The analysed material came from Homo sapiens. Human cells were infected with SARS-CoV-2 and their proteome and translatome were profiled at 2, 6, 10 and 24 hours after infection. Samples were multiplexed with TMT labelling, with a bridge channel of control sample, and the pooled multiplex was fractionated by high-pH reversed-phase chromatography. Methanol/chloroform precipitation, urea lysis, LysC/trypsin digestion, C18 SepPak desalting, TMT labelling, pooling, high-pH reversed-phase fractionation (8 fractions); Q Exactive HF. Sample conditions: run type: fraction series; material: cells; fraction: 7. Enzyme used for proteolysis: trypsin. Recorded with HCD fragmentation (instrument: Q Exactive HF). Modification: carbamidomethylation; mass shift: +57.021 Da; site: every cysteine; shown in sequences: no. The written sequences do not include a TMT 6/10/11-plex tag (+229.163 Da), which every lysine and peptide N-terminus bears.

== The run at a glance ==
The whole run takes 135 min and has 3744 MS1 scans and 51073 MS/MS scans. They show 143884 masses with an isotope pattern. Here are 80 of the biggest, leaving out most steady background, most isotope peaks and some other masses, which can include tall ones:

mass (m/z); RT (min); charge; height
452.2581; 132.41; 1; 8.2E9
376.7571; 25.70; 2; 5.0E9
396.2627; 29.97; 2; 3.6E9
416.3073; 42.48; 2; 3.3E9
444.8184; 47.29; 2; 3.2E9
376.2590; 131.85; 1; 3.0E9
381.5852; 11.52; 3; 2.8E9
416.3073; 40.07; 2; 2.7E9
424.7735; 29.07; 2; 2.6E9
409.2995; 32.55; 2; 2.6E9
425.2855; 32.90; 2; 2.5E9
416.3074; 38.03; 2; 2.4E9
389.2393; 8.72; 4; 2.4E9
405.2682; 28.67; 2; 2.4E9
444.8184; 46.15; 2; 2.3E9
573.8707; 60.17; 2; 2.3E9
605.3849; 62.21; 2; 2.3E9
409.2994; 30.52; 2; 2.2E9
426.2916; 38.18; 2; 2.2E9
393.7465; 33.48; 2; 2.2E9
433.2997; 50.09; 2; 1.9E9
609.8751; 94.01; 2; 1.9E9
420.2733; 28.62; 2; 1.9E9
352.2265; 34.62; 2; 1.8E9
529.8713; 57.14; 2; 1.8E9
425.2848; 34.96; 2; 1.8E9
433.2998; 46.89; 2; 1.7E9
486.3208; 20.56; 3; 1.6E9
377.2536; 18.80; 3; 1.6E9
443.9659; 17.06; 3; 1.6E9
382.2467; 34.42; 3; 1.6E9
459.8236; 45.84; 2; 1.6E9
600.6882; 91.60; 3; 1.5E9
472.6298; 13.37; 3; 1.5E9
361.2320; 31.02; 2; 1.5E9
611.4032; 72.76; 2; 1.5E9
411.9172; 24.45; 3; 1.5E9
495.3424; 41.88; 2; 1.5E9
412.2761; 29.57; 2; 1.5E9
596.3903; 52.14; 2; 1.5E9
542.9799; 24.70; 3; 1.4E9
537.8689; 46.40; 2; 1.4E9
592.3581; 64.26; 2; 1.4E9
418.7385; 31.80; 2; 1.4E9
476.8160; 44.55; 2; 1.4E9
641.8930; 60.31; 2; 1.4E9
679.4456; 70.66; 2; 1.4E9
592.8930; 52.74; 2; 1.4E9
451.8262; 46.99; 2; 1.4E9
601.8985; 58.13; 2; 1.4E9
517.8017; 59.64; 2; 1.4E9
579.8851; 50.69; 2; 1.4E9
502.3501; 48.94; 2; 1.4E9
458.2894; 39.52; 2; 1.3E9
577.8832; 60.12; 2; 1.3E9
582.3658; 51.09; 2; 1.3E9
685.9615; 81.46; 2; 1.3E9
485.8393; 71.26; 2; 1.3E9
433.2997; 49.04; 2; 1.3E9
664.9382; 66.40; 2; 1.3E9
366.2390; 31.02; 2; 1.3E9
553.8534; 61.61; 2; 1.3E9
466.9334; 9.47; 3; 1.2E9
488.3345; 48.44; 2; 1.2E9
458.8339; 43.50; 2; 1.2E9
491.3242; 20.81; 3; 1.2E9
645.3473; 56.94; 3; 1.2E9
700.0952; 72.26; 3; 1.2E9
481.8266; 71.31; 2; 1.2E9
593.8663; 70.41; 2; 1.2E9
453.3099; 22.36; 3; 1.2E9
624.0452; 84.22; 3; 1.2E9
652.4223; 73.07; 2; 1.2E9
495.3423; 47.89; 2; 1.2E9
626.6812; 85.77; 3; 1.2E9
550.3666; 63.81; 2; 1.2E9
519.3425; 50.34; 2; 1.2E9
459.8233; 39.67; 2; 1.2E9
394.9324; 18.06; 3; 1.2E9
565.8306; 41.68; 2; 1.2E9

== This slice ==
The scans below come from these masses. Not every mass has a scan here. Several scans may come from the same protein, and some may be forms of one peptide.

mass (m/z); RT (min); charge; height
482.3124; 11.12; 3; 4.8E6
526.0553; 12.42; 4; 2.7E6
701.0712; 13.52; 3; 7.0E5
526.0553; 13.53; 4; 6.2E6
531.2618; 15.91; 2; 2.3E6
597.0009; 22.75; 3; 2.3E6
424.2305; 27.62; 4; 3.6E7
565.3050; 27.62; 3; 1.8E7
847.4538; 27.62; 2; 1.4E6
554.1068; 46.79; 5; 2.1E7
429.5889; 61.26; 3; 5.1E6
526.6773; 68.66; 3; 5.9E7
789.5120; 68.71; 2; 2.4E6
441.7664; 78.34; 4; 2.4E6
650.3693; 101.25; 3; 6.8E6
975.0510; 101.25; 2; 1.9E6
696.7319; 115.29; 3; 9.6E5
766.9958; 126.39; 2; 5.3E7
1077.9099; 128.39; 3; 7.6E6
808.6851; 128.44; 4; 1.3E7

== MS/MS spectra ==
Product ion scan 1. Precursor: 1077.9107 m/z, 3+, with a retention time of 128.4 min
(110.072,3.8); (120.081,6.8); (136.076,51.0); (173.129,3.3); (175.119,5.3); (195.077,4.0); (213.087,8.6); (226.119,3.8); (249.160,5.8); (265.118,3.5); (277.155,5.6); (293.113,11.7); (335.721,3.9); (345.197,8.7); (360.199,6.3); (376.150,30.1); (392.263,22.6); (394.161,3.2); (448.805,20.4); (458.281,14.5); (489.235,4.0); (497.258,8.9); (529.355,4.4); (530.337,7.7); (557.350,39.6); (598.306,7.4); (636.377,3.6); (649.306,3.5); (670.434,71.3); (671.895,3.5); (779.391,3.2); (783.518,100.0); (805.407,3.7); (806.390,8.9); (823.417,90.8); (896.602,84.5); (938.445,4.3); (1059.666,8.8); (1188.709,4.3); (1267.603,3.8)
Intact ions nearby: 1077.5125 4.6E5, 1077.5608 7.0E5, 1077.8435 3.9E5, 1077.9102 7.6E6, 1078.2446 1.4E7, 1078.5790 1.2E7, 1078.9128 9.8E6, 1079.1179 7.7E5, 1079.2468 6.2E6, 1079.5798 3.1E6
Marked peaks: {"y1 +R": 175.119, "y3 +AN": 360.199, "y4 +H": 497.258, "y5 +T": 598.306, "y7 +PQ": 823.417, "y8 +D": 938.445, "y11 +SLE": 1267.603, "b1 +D": 345.197, "b2 +L": 458.281, "b3 +V": 557.350, "b4 +I": 670.434, "b5 +L": 783.518, "b6 +L": 896.602, "b7 +Y": 1059.666, "b8 +E": 1188.709, "y7-H2O": 805.407, "y7-NH3": 806.390, "a3": 529.355, "internal-DP": 213.087, "internal-PQ": 226.119, "internal-LY-CO": 249.160, "internal-YE-CO": 265.118, "internal-LY": 277.155, "internal-YE": 293.113, "internal-YET-H2O": 376.150, "internal-YET": 394.161, "internal-PQTHAN": 649.306, "immonium H": 110.072, "immonium F": 120.081, "immonium Y": 136.076}
First choice: DLVILLYETALLSSGFSLEDPQTHANR
Estimated probability: 99%
Protein: Heat shock protein HSP 90-alpha (HSP90AA1, P07900)

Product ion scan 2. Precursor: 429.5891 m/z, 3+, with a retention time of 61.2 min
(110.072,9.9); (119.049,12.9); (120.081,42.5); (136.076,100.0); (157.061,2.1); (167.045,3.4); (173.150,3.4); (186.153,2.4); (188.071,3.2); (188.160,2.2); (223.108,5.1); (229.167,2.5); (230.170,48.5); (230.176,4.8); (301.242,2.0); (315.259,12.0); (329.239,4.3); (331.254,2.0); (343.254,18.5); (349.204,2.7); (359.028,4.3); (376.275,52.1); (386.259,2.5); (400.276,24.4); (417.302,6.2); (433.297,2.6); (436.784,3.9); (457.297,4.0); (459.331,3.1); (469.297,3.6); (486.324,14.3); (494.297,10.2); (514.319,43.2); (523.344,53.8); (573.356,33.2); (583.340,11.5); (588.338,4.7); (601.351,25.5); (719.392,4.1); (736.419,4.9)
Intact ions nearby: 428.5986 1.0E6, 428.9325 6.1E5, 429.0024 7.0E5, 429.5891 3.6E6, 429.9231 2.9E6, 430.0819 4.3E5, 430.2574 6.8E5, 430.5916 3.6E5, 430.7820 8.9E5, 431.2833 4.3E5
Marked peaks: {"y1 +K": 376.275, "y2 +F": 523.344, "b1 +I": 343.254, "b2 +G": 400.276, "b3 +N": 514.319, "b4 +S": 601.351, "b4-H2O": 583.340, "a1": 315.259, "a3": 486.324, "a4": 573.356, "immonium F": 120.081, "immonium Y": 136.076, "cleaved tag": 230.170}
First choice: IGNSYFK
Estimated probability: 99%
Protein: Stress-induced-phosphoprotein 1 (STIP1, P31948)

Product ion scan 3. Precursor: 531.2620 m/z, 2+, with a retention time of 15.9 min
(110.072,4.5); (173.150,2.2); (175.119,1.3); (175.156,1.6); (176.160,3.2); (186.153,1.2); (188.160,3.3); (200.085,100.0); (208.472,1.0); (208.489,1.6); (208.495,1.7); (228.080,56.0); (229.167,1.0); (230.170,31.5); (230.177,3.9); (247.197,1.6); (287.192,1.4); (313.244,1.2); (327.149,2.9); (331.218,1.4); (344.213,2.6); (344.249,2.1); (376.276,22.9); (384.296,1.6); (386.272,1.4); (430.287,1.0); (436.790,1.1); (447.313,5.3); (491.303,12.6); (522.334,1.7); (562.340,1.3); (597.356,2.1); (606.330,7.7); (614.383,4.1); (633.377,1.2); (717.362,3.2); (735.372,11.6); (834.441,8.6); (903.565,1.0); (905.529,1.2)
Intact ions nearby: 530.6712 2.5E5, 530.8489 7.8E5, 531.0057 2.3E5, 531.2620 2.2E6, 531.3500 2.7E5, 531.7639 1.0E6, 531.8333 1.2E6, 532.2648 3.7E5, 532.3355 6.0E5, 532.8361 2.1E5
Marked peaks: -
First choice: no confident match

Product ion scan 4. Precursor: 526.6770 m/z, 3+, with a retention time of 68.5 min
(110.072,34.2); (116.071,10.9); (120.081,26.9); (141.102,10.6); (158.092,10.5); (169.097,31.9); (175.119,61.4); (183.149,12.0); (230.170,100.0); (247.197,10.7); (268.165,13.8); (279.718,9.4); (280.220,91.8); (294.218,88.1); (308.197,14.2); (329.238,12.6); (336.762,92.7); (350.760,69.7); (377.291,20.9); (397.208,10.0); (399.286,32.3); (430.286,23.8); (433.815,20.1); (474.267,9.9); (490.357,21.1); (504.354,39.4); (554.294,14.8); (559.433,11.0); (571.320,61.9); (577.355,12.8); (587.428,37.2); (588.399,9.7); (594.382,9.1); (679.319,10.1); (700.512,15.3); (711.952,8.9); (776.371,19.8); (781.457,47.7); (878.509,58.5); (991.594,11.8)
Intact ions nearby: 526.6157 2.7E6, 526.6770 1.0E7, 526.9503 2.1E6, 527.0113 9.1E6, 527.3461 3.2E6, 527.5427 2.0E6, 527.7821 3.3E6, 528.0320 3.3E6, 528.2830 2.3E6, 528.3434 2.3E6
Marked peaks: {"y1 +R": 175.119, "y4 +AVE": 474.267, "y5 +P": 571.320, "y7 +PL": 781.457, "y8 +P": 878.509, "y9 +L": 991.594, "b1 +K": 587.428, "b1++": 294.218, "b2 +L": 700.512, "b2++": 350.760, "b3++ +P": 399.286, "b5++ +PL": 504.354, "b7++ +PA": 588.399, "y1-NH3": 158.092, "y5-NH3": 554.294, "a1": 559.433, "internal-PA-CO": 141.102, "internal-PA": 169.097, "internal-PAV": 268.165, "internal-LPP": 308.197, "internal-PAVE": 397.208, "cleaved tag": 230.170}
First choice: KLPPLPAVER
Estimated probability: 99%
Protein: Double-stranded RNA-binding protein Staufen homolog 1 (STAU1, O95793)

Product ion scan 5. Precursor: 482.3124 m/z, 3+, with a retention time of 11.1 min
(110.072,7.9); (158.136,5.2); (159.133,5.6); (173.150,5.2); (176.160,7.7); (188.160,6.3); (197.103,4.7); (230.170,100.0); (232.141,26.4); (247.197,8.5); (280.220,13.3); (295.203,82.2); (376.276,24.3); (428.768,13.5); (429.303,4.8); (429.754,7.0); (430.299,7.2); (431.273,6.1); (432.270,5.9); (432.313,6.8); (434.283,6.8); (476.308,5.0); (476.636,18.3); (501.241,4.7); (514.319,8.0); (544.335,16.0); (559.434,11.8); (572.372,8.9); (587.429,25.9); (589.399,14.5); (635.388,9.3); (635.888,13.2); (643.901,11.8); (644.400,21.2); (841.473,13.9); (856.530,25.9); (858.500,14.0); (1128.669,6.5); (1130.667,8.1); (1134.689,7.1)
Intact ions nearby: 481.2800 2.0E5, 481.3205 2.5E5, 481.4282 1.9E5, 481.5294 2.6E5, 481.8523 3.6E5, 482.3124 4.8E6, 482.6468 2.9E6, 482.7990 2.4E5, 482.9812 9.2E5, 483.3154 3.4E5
Marked peaks: {"y1 +K": 376.276, "y3 +GR": 589.399, "y3++": 295.203, "y6 +PGD": 858.500, "y6++": 429.754, "b1 +K": 587.429, "b4 +PGD": 856.530, "b4++": 428.768, "y3-NH3": 572.372, "y6-NH3": 841.473, "a1": 559.434, "parent-H2O+++": 476.308, "parent-NH3+++": 476.636, "cleaved tag": 230.170}
First choice: KPGDGRK
Estimated probability: 80%
Runners-up: none of these (20%)
Protein: Double-stranded RNA-binding protein Staufen homolog 1 (STAU1, O95793), if the peptide is right

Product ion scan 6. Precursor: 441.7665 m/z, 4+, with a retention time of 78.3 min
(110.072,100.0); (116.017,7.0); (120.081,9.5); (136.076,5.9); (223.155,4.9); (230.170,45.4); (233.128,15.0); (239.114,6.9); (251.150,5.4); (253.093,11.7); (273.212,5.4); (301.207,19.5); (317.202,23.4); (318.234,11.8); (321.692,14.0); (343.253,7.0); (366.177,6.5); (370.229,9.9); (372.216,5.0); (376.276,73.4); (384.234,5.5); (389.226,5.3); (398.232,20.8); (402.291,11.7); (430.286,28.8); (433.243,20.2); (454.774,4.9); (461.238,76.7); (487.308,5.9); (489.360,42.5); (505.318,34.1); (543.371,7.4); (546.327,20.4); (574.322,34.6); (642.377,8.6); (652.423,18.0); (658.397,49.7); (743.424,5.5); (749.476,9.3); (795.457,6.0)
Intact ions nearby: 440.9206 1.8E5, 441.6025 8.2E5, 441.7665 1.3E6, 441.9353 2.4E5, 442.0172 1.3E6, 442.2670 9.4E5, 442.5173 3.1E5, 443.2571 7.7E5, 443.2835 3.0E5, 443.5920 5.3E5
Marked peaks: {"y1 +K": 376.276, "y2 +E": 505.318, "y3 +H": 642.377, "y3++": 321.692, "y4 +T": 743.424, "y4++": 372.216, "b1 +S": 317.202, "b2 +I": 430.286, "b3 +I": 543.371, "b4 +D": 658.397, "b5 +H": 795.457, "b5++": 398.232, "b6++ +L": 454.774, "y2-H2O": 487.308, "b5-H2O++": 389.226, "a2": 402.291, "internal-HL-CO": 223.155, "internal-TH": 239.114, "internal-HL": 251.150, "internal-DH": 253.093, "internal-IDH": 366.177, "immonium H": 110.072, "cleaved tag": 230.170}
First choice: SIIDHLLTHEK
Estimated probability: 99%
Protein: Protein DOP1B (DOP1B, Q9Y3R5)

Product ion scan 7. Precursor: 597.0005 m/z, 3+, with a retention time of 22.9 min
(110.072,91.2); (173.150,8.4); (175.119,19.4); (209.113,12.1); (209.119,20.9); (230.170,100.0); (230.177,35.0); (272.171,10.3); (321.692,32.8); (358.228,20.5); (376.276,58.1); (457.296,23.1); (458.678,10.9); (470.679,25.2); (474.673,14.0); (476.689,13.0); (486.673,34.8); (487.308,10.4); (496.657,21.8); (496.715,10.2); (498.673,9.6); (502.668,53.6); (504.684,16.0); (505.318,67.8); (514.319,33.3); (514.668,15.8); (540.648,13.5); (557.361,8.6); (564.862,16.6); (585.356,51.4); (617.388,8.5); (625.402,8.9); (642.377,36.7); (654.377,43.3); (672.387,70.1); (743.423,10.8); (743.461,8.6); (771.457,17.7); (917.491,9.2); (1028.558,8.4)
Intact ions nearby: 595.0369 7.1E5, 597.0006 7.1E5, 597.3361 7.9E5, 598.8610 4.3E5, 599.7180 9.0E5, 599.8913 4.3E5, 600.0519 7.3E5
Marked peaks: {"y1 +K": 376.276, "y2 +E": 505.318, "y3 +H": 642.377, "y3++": 321.692, "y4 +T": 743.423, "y6 +SS": 917.491, "b2 +GA": 358.228, "b3 +V": 457.296, "b4 +G": 514.319, "b5 +A": 585.356, "b6 +S": 672.387, "b7 +V": 771.457, "y2-H2O": 487.308, "b6-H2O": 654.377, "b10-H2O": 1028.558, "a5": 557.361, "a7": 743.461, "immonium H": 110.072, "cleaved tag": 230.170}
First choice: GAVGASVTSSTHEK
Estimated probability: 99%
Protein: DNA-directed RNA polymerase III subunit RPC2 (POLR3B, Q9NW08)

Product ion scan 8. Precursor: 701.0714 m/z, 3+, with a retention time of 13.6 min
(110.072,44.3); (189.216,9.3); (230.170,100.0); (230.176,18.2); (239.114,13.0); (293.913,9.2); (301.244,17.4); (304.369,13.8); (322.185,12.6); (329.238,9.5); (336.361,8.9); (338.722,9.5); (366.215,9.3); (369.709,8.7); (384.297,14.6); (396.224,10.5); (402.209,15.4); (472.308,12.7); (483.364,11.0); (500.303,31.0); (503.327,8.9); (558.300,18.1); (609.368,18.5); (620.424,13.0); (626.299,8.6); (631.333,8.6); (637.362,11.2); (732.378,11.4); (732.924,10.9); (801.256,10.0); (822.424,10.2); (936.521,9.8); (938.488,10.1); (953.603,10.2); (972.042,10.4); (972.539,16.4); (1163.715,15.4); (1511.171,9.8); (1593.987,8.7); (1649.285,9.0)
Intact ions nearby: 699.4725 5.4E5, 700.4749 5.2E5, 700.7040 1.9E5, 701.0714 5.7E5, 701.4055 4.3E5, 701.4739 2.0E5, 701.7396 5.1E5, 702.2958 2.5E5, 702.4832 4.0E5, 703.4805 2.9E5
Marked peaks: {"y5++": 503.327, "y7 +GT": 1163.715, "y10++ +TAE": 732.924, "b1 +V": 329.238, "b3 +GN": 500.303, "b4 +H": 637.362, "b5++ +T": 369.709, "b7 +AE": 938.488, "b6-H2O++": 396.224, "a1": 301.244, "a3": 472.308, "a4": 609.368, "immonium H": 110.072, "cleaved tag": 230.170}
First choice: VGNHTAEGTGTNKK
Estimated probability: 90%
Protein: Double-stranded RNA-binding protein Staufen homolog 1 (STAU1, O95793)

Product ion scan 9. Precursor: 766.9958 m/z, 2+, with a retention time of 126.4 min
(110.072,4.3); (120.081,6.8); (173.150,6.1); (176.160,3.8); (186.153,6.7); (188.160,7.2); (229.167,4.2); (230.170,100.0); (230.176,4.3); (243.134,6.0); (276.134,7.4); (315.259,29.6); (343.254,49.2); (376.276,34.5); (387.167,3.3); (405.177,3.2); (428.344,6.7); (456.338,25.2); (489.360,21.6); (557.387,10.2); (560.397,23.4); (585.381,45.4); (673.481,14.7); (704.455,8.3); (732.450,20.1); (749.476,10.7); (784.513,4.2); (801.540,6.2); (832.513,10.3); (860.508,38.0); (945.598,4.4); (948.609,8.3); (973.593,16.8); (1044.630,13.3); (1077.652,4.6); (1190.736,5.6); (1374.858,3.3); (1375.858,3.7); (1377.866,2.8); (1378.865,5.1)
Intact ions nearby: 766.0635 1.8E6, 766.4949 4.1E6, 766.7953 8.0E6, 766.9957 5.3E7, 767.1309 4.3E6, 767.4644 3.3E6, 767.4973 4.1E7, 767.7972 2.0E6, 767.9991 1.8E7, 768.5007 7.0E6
Marked peaks: {"y1 +K": 376.276, "y2 +L": 489.360, "y3 +A": 560.397, "y4 +L": 673.481, "y5 +Q": 801.540, "y6 +F": 948.609, "y7 +E": 1077.652, "y8 +L": 1190.736, "b1 +L": 343.254, "b2 +L": 456.338, "b3 +E": 585.381, "b4 +F": 732.450, "b5 +Q": 860.508, "b6 +L": 973.593, "b7 +A": 1044.630, "y5-NH3": 784.513, "a1": 315.259, "a2": 428.344, "a3": 557.387, "a4": 704.455, "a5": 832.513, "a6": 945.598, "internal-LE": 243.134, "internal-FQ": 276.134, "internal-EFQ-H2O": 387.167, "internal-EFQ": 405.177, "immonium F": 120.081, "cleaved tag": 230.170}
First choice: LLEFQLALK
Estimated probability: 99%
Protein: Stress-induced-phosphoprotein 1 (STIP1, P31948)

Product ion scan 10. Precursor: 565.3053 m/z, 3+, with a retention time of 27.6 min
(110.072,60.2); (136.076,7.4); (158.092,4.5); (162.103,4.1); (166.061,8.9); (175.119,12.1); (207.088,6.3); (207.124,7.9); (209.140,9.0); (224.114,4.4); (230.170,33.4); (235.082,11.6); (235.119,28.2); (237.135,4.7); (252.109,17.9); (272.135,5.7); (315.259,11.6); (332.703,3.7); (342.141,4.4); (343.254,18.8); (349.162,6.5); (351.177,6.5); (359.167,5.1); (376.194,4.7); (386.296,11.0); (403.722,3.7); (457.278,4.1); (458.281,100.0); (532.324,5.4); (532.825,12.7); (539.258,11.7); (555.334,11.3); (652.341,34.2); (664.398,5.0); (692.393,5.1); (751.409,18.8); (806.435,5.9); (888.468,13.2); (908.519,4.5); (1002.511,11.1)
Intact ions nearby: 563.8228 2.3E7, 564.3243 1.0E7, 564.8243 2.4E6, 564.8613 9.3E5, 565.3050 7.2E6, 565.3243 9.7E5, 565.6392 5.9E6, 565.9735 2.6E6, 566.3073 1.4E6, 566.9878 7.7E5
Marked peaks: {"y1 +R": 175.119, "y3 +SN": 376.194, "y4 +Y": 539.258, "y5 +L": 652.341, "y6 +V": 751.409, "y7 +H": 888.468, "y8 +N": 1002.511, "b1 +L": 343.254, "b2 +D": 458.281, "b3 +P": 555.334, "b4 +H": 692.393, "b5 +N": 806.435, "b5++": 403.722, "y1-NH3": 158.092, "y2-NH3": 272.135, "y3-NH3": 359.167, "a1": 315.259, "a4": 664.398, "internal-PH-CO": 207.124, "internal-HV-CO": 209.140, "internal-HN-CO": 224.114, "internal-PH": 235.119, "internal-HV": 237.135, "internal-HN": 252.109, "internal-PHN": 349.162, "internal-NHV": 351.177, "immonium H": 110.072, "immonium Y": 136.076, "cleaved tag": 230.170}
First choice: LDPHNHVLYSNR
Estimated probability: 99%
Protein: Stress-induced-phosphoprotein 1 (STIP1, P31948)

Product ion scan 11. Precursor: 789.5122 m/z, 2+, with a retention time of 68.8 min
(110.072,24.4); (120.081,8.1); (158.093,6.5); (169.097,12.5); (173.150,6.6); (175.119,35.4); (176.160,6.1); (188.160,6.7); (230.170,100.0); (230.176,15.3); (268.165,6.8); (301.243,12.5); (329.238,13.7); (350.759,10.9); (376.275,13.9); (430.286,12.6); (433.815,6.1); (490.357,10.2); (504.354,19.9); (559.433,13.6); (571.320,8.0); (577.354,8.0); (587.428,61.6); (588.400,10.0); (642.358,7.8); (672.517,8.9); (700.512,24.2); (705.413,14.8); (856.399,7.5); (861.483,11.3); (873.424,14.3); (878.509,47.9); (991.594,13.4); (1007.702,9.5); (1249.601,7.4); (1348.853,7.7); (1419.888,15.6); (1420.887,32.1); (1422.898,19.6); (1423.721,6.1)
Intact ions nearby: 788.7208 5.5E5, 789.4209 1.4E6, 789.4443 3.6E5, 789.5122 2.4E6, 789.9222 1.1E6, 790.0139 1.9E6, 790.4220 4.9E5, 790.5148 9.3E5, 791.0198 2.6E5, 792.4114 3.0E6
Same neutral mass as scan 4, in a different charge state and at about the same time. The peaks in common include scan 4's b1, b2, b5++, b7++, y1, y5, y8 and y9.
Marked peaks: {"y1 +R": 175.119, "y5": 571.320, "y8 +PPL": 878.509, "y9 +L": 991.594, "b1 +K": 587.428, "b2 +L": 700.512, "b5 +PPL": 1007.702, "b5++": 504.354, "b7++ +PA": 588.400, "y1-NH3": 158.093, "y8-NH3": 861.483, "a1": 559.433, "a2": 672.517, "internal-PAV": 268.165, "cleaved tag": 230.170}
First choice: KLPPLPAVER
Estimated probability: 99%
Protein: Double-stranded RNA-binding protein Staufen homolog 1 (STAU1, O95793)
Apparently also in the isolation window: VTFQPPSSIGCR, 2+, precursor 789.42. Ions: b2 430.286, b3 577.354, b4 705.413, y8 873.424, y11 1249.601

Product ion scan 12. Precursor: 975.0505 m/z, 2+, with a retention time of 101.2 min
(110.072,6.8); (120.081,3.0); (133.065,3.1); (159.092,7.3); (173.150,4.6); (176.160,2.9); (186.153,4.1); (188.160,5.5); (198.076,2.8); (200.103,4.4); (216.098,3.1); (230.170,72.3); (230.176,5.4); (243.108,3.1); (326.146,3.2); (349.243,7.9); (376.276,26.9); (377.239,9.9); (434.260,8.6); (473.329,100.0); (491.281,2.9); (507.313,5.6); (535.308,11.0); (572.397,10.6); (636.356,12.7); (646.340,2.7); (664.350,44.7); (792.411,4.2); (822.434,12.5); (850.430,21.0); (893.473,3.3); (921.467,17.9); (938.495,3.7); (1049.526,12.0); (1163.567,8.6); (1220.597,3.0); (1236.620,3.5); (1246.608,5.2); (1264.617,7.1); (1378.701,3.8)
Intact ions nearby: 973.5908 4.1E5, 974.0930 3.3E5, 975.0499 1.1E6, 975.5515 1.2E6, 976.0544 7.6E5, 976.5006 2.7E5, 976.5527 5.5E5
Marked peaks: {"y1 +K": 376.276, "y2 +P": 473.329, "y3 +V": 572.397, "b1 +F": 377.239, "b2 +G": 434.260, "b3 +T": 535.308, "b4 +E": 664.350, "b5 +W": 850.430, "b6 +A": 921.467, "b7 +Q": 1049.526, "b8 +N": 1163.567, "b9 +T": 1264.617, "b4-H2O": 646.340, "b9-H2O": 1246.608, "a1": 349.243, "a3": 507.313, "a4": 636.356, "a5": 822.434, "a6": 893.473, "a9": 1236.620, "internal-AQ": 200.103, "internal-NT": 216.098, "internal-QN": 243.108, "immonium F": 120.081, "immonium W": 159.092, "cleaved tag": 230.170}
First choice: FGTEWAQNTIVPK
Estimated probability: 99%
Protein: Serine/threonine-protein phosphatase 2A 65 kDa regulatory subunit A beta isoform (PPP2R1B, P30154)

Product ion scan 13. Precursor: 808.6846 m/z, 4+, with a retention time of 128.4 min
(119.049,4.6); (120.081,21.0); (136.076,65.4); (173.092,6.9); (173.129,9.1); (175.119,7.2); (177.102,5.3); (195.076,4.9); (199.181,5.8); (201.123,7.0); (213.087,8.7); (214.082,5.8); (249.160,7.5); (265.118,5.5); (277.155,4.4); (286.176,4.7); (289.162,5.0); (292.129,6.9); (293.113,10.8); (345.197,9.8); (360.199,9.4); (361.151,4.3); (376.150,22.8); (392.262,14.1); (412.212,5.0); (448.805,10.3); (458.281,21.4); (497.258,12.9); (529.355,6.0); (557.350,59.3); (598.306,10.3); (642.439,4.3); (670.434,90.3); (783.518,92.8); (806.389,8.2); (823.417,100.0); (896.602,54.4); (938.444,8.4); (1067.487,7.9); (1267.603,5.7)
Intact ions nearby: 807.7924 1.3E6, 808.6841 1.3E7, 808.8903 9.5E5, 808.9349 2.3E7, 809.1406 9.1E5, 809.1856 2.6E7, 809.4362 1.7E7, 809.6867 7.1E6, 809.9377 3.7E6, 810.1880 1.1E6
Same neutral mass as scan 1, in a different charge state and at about the same time. The peaks in common include that scan's b6, y1, y3, y4, y5, y7, y8 and y11.
Marked peaks: {"y1 +R": 175.119, "y2 +N": 289.162, "y3 +A": 360.199, "y4 +H": 497.258, "y5 +T": 598.306, "y7 +PQ": 823.417, "y7++": 412.212, "y8 +D": 938.444, "y9 +E": 1067.487, "y11 +SL": 1267.603, "b1 +D": 345.197, "b2 +L": 458.281, "b3 +V": 557.350, "b4 +I": 670.434, "b5 +L": 783.518, "b6 +L": 896.602, "y7-NH3": 806.389, "a3": 529.355, "a4": 642.439, "internal-TA": 173.092, "internal-LS-CO": 173.129, "internal-LS": 201.123, "internal-DP": 213.087, "internal-LY-CO": 249.160, "internal-YE-CO": 265.118, "internal-LY": 277.155, "internal-TAL": 286.176, "internal-SGF": 292.129, "internal-YE": 293.113, "immonium F": 120.081, "immonium Y": 136.076}
First choice: DLVILLYETALLSSGFSLEDPQTHANR
Estimated probability: 99%
Protein: Heat shock protein HSP 90-alpha (HSP90AA1, P07900)

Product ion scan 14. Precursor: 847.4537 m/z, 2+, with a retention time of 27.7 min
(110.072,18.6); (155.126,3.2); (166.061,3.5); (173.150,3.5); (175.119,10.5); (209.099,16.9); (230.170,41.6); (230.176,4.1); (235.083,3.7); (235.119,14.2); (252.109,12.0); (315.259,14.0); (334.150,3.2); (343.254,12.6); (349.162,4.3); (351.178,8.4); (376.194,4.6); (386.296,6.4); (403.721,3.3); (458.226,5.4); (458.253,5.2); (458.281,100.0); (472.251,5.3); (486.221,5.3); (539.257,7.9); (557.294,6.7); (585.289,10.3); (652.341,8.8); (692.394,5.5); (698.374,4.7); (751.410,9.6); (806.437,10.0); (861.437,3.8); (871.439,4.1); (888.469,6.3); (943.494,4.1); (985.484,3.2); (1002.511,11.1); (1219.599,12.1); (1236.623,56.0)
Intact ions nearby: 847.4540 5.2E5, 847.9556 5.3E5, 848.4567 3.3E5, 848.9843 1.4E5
The same neutral mass as scan 10, in a different charge state and at about the same time. Recurring here: scan 10's b5, y1, y3, y4, y5, y6, y7 and y8.
Marked peaks: {"y1 +R": 175.119, "y3 +SN": 376.194, "y4 +Y": 539.257, "y5 +L": 652.341, "y6 +V": 751.410, "y7 +H": 888.469, "y8 +N": 1002.511, "y10 +PH": 1236.623, "b1 +L": 343.254, "b2 +D": 458.281, "b4 +PH": 692.394, "b5 +N": 806.437, "b6 +H": 943.494, "b6++": 472.251, "y7-NH3": 871.439, "y8-NH3": 985.484, "y10-NH3": 1219.599, "a1": 315.259, "internal-PH": 235.119, "internal-HN": 252.109, "internal-PHN": 349.162, "internal-NHV": 351.178, "internal-PHNH": 486.221, "internal-PHNHV": 585.289, "internal-PHNHVL": 698.374, "immonium H": 110.072, "cleaved tag": 230.170}
First choice: LDPHNHVLYSNR
Estimated probability: 99%
Protein: Stress-induced-phosphoprotein 1 (STIP1, P31948)

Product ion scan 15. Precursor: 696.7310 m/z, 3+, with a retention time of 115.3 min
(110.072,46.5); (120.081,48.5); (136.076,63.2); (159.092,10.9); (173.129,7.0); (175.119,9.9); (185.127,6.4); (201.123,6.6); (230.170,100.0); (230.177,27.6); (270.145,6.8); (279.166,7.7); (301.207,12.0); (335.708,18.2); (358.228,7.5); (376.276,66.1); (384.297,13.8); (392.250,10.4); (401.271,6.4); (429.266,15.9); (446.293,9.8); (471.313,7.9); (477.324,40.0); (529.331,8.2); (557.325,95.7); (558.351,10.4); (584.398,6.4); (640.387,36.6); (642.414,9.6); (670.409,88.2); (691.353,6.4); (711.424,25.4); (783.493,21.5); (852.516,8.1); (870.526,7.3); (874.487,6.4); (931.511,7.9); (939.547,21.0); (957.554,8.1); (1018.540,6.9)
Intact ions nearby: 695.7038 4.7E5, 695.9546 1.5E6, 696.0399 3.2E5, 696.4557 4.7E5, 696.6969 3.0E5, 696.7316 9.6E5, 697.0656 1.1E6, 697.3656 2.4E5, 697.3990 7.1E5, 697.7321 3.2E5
Marked peaks: {"y1 +K": 376.276, "y2 +T": 477.324, "y3 +Y": 640.387, "y4 +A": 711.424, "y5 +Y": 874.487, "y6 +G": 931.511, "y7 +S": 1018.540, "b1 +A": 301.207, "b2 +G": 358.228, "b3 +A": 429.266, "b4 +Q": 557.325, "b5 +L": 670.409, "b6 +L": 783.493, "b7 +S": 870.526, "b8 +S": 957.554, "b7-H2O": 852.516, "b8-H2O": 939.547, "a3": 401.271, "a4": 529.331, "a5": 642.414, "internal-LS-CO": 173.129, "internal-LS": 201.123, "immonium Y": 136.076, "cleaved tag": 230.170}
First choice: AGAQLLSSLSGYAYTK
Estimated probability: 99%
Protein: Protein DOP1B (DOP1B, Q9Y3R5)

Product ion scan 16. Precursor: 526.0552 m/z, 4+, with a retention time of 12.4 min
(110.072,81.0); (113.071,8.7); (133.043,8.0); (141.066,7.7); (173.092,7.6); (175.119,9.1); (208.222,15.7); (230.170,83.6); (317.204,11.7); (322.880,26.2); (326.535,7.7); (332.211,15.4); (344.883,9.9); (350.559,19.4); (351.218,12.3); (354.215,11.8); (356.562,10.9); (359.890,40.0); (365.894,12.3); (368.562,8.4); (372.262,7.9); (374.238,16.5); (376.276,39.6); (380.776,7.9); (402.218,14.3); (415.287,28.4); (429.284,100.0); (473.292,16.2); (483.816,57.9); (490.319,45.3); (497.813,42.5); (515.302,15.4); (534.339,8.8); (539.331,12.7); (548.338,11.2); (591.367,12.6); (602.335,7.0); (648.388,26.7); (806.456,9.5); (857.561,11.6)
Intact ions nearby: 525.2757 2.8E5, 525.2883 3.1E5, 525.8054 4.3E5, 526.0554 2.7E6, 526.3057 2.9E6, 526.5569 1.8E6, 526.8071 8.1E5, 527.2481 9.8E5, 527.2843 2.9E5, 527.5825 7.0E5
Marked peaks: {"y1 +K": 376.276, "y2 +N": 490.319, "y3 +T": 591.367, "y4 +G": 648.388, "y6 +GT": 806.456, "b3++ +KVG": 372.262, "b4 +N": 857.561, "b4++": 429.284, "b5++ +H": 497.813, "b5+++": 332.211, "b6++ +T": 548.338, "b6+++": 365.894, "y2-NH3": 473.292, "b6-H2O++": 539.331, "internal-TA": 173.092, "immonium H": 110.072, "cleaved tag": 230.170}
First choice: KVGNHTAEGTGTNK
Estimated probability: 99%
Protein: Double-stranded RNA-binding protein Staufen homolog 1 (STAU1, O95793)

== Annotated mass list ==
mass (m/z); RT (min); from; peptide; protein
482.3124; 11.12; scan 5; KPGDGRK (uncertain); STAU1, if the peptide is right
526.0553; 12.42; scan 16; KVGNHTAEGTGTNK; STAU1
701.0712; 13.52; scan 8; VGNHTAEGTGTNKK; STAU1
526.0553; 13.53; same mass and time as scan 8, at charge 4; VGNHTAEGTGTNKK; STAU1
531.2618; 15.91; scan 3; unassigned; -
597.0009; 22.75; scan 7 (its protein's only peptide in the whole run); GAVGASVTSSTHEK; POLR3B (rests on one peptide)
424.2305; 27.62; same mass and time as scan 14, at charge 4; LDPHNHVLYSNR; STIP1
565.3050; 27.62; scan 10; LDPHNHVLYSNR; STIP1
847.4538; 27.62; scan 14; LDPHNHVLYSNR; STIP1
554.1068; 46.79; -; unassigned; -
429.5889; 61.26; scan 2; IGNSYFK; STIP1
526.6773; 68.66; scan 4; KLPPLPAVER; STAU1
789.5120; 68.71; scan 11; KLPPLPAVER; STAU1
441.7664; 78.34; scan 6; SIIDHLLTHEK; DOP1B
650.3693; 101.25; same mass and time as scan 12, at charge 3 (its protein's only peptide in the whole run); FGTEWAQNTIVPK; PPP2R1B (rests on one peptide)
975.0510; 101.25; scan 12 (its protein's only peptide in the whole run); FGTEWAQNTIVPK; PPP2R1B (rests on one peptide)
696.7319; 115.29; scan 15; AGAQLLSSLSGYAYTK; DOP1B
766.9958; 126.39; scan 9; LLEFQLALK; STIP1
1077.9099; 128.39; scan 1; DLVILLYETALLSSGFSLEDPQTHANR; HSP90AA1
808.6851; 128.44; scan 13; DLVILLYETALLSSGFSLEDPQTHANR; HSP90AA1

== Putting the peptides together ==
- Scans 2, 9, 10 and 14: 3 peptides of Stress-induced-phosphoprotein 1 (STIP1, P31948). These scans cover residues 33-44, 306-312 and 407-415 of its 543 residues.
- Scans 4, 8, 11 and 16: 3 peptides of Double-stranded RNA-binding protein Staufen homolog 1 (STAU1, O95793). These scans cover residues 251-260 and 324-338 of its 577 residues. Scan 5 may belong here too.
- Scans 6 and 15: 2 peptides of Protein DOP1B (DOP1B, Q9Y3R5). These scans cover residues 1950-1965 and 1993-2003 of its 2298 residues.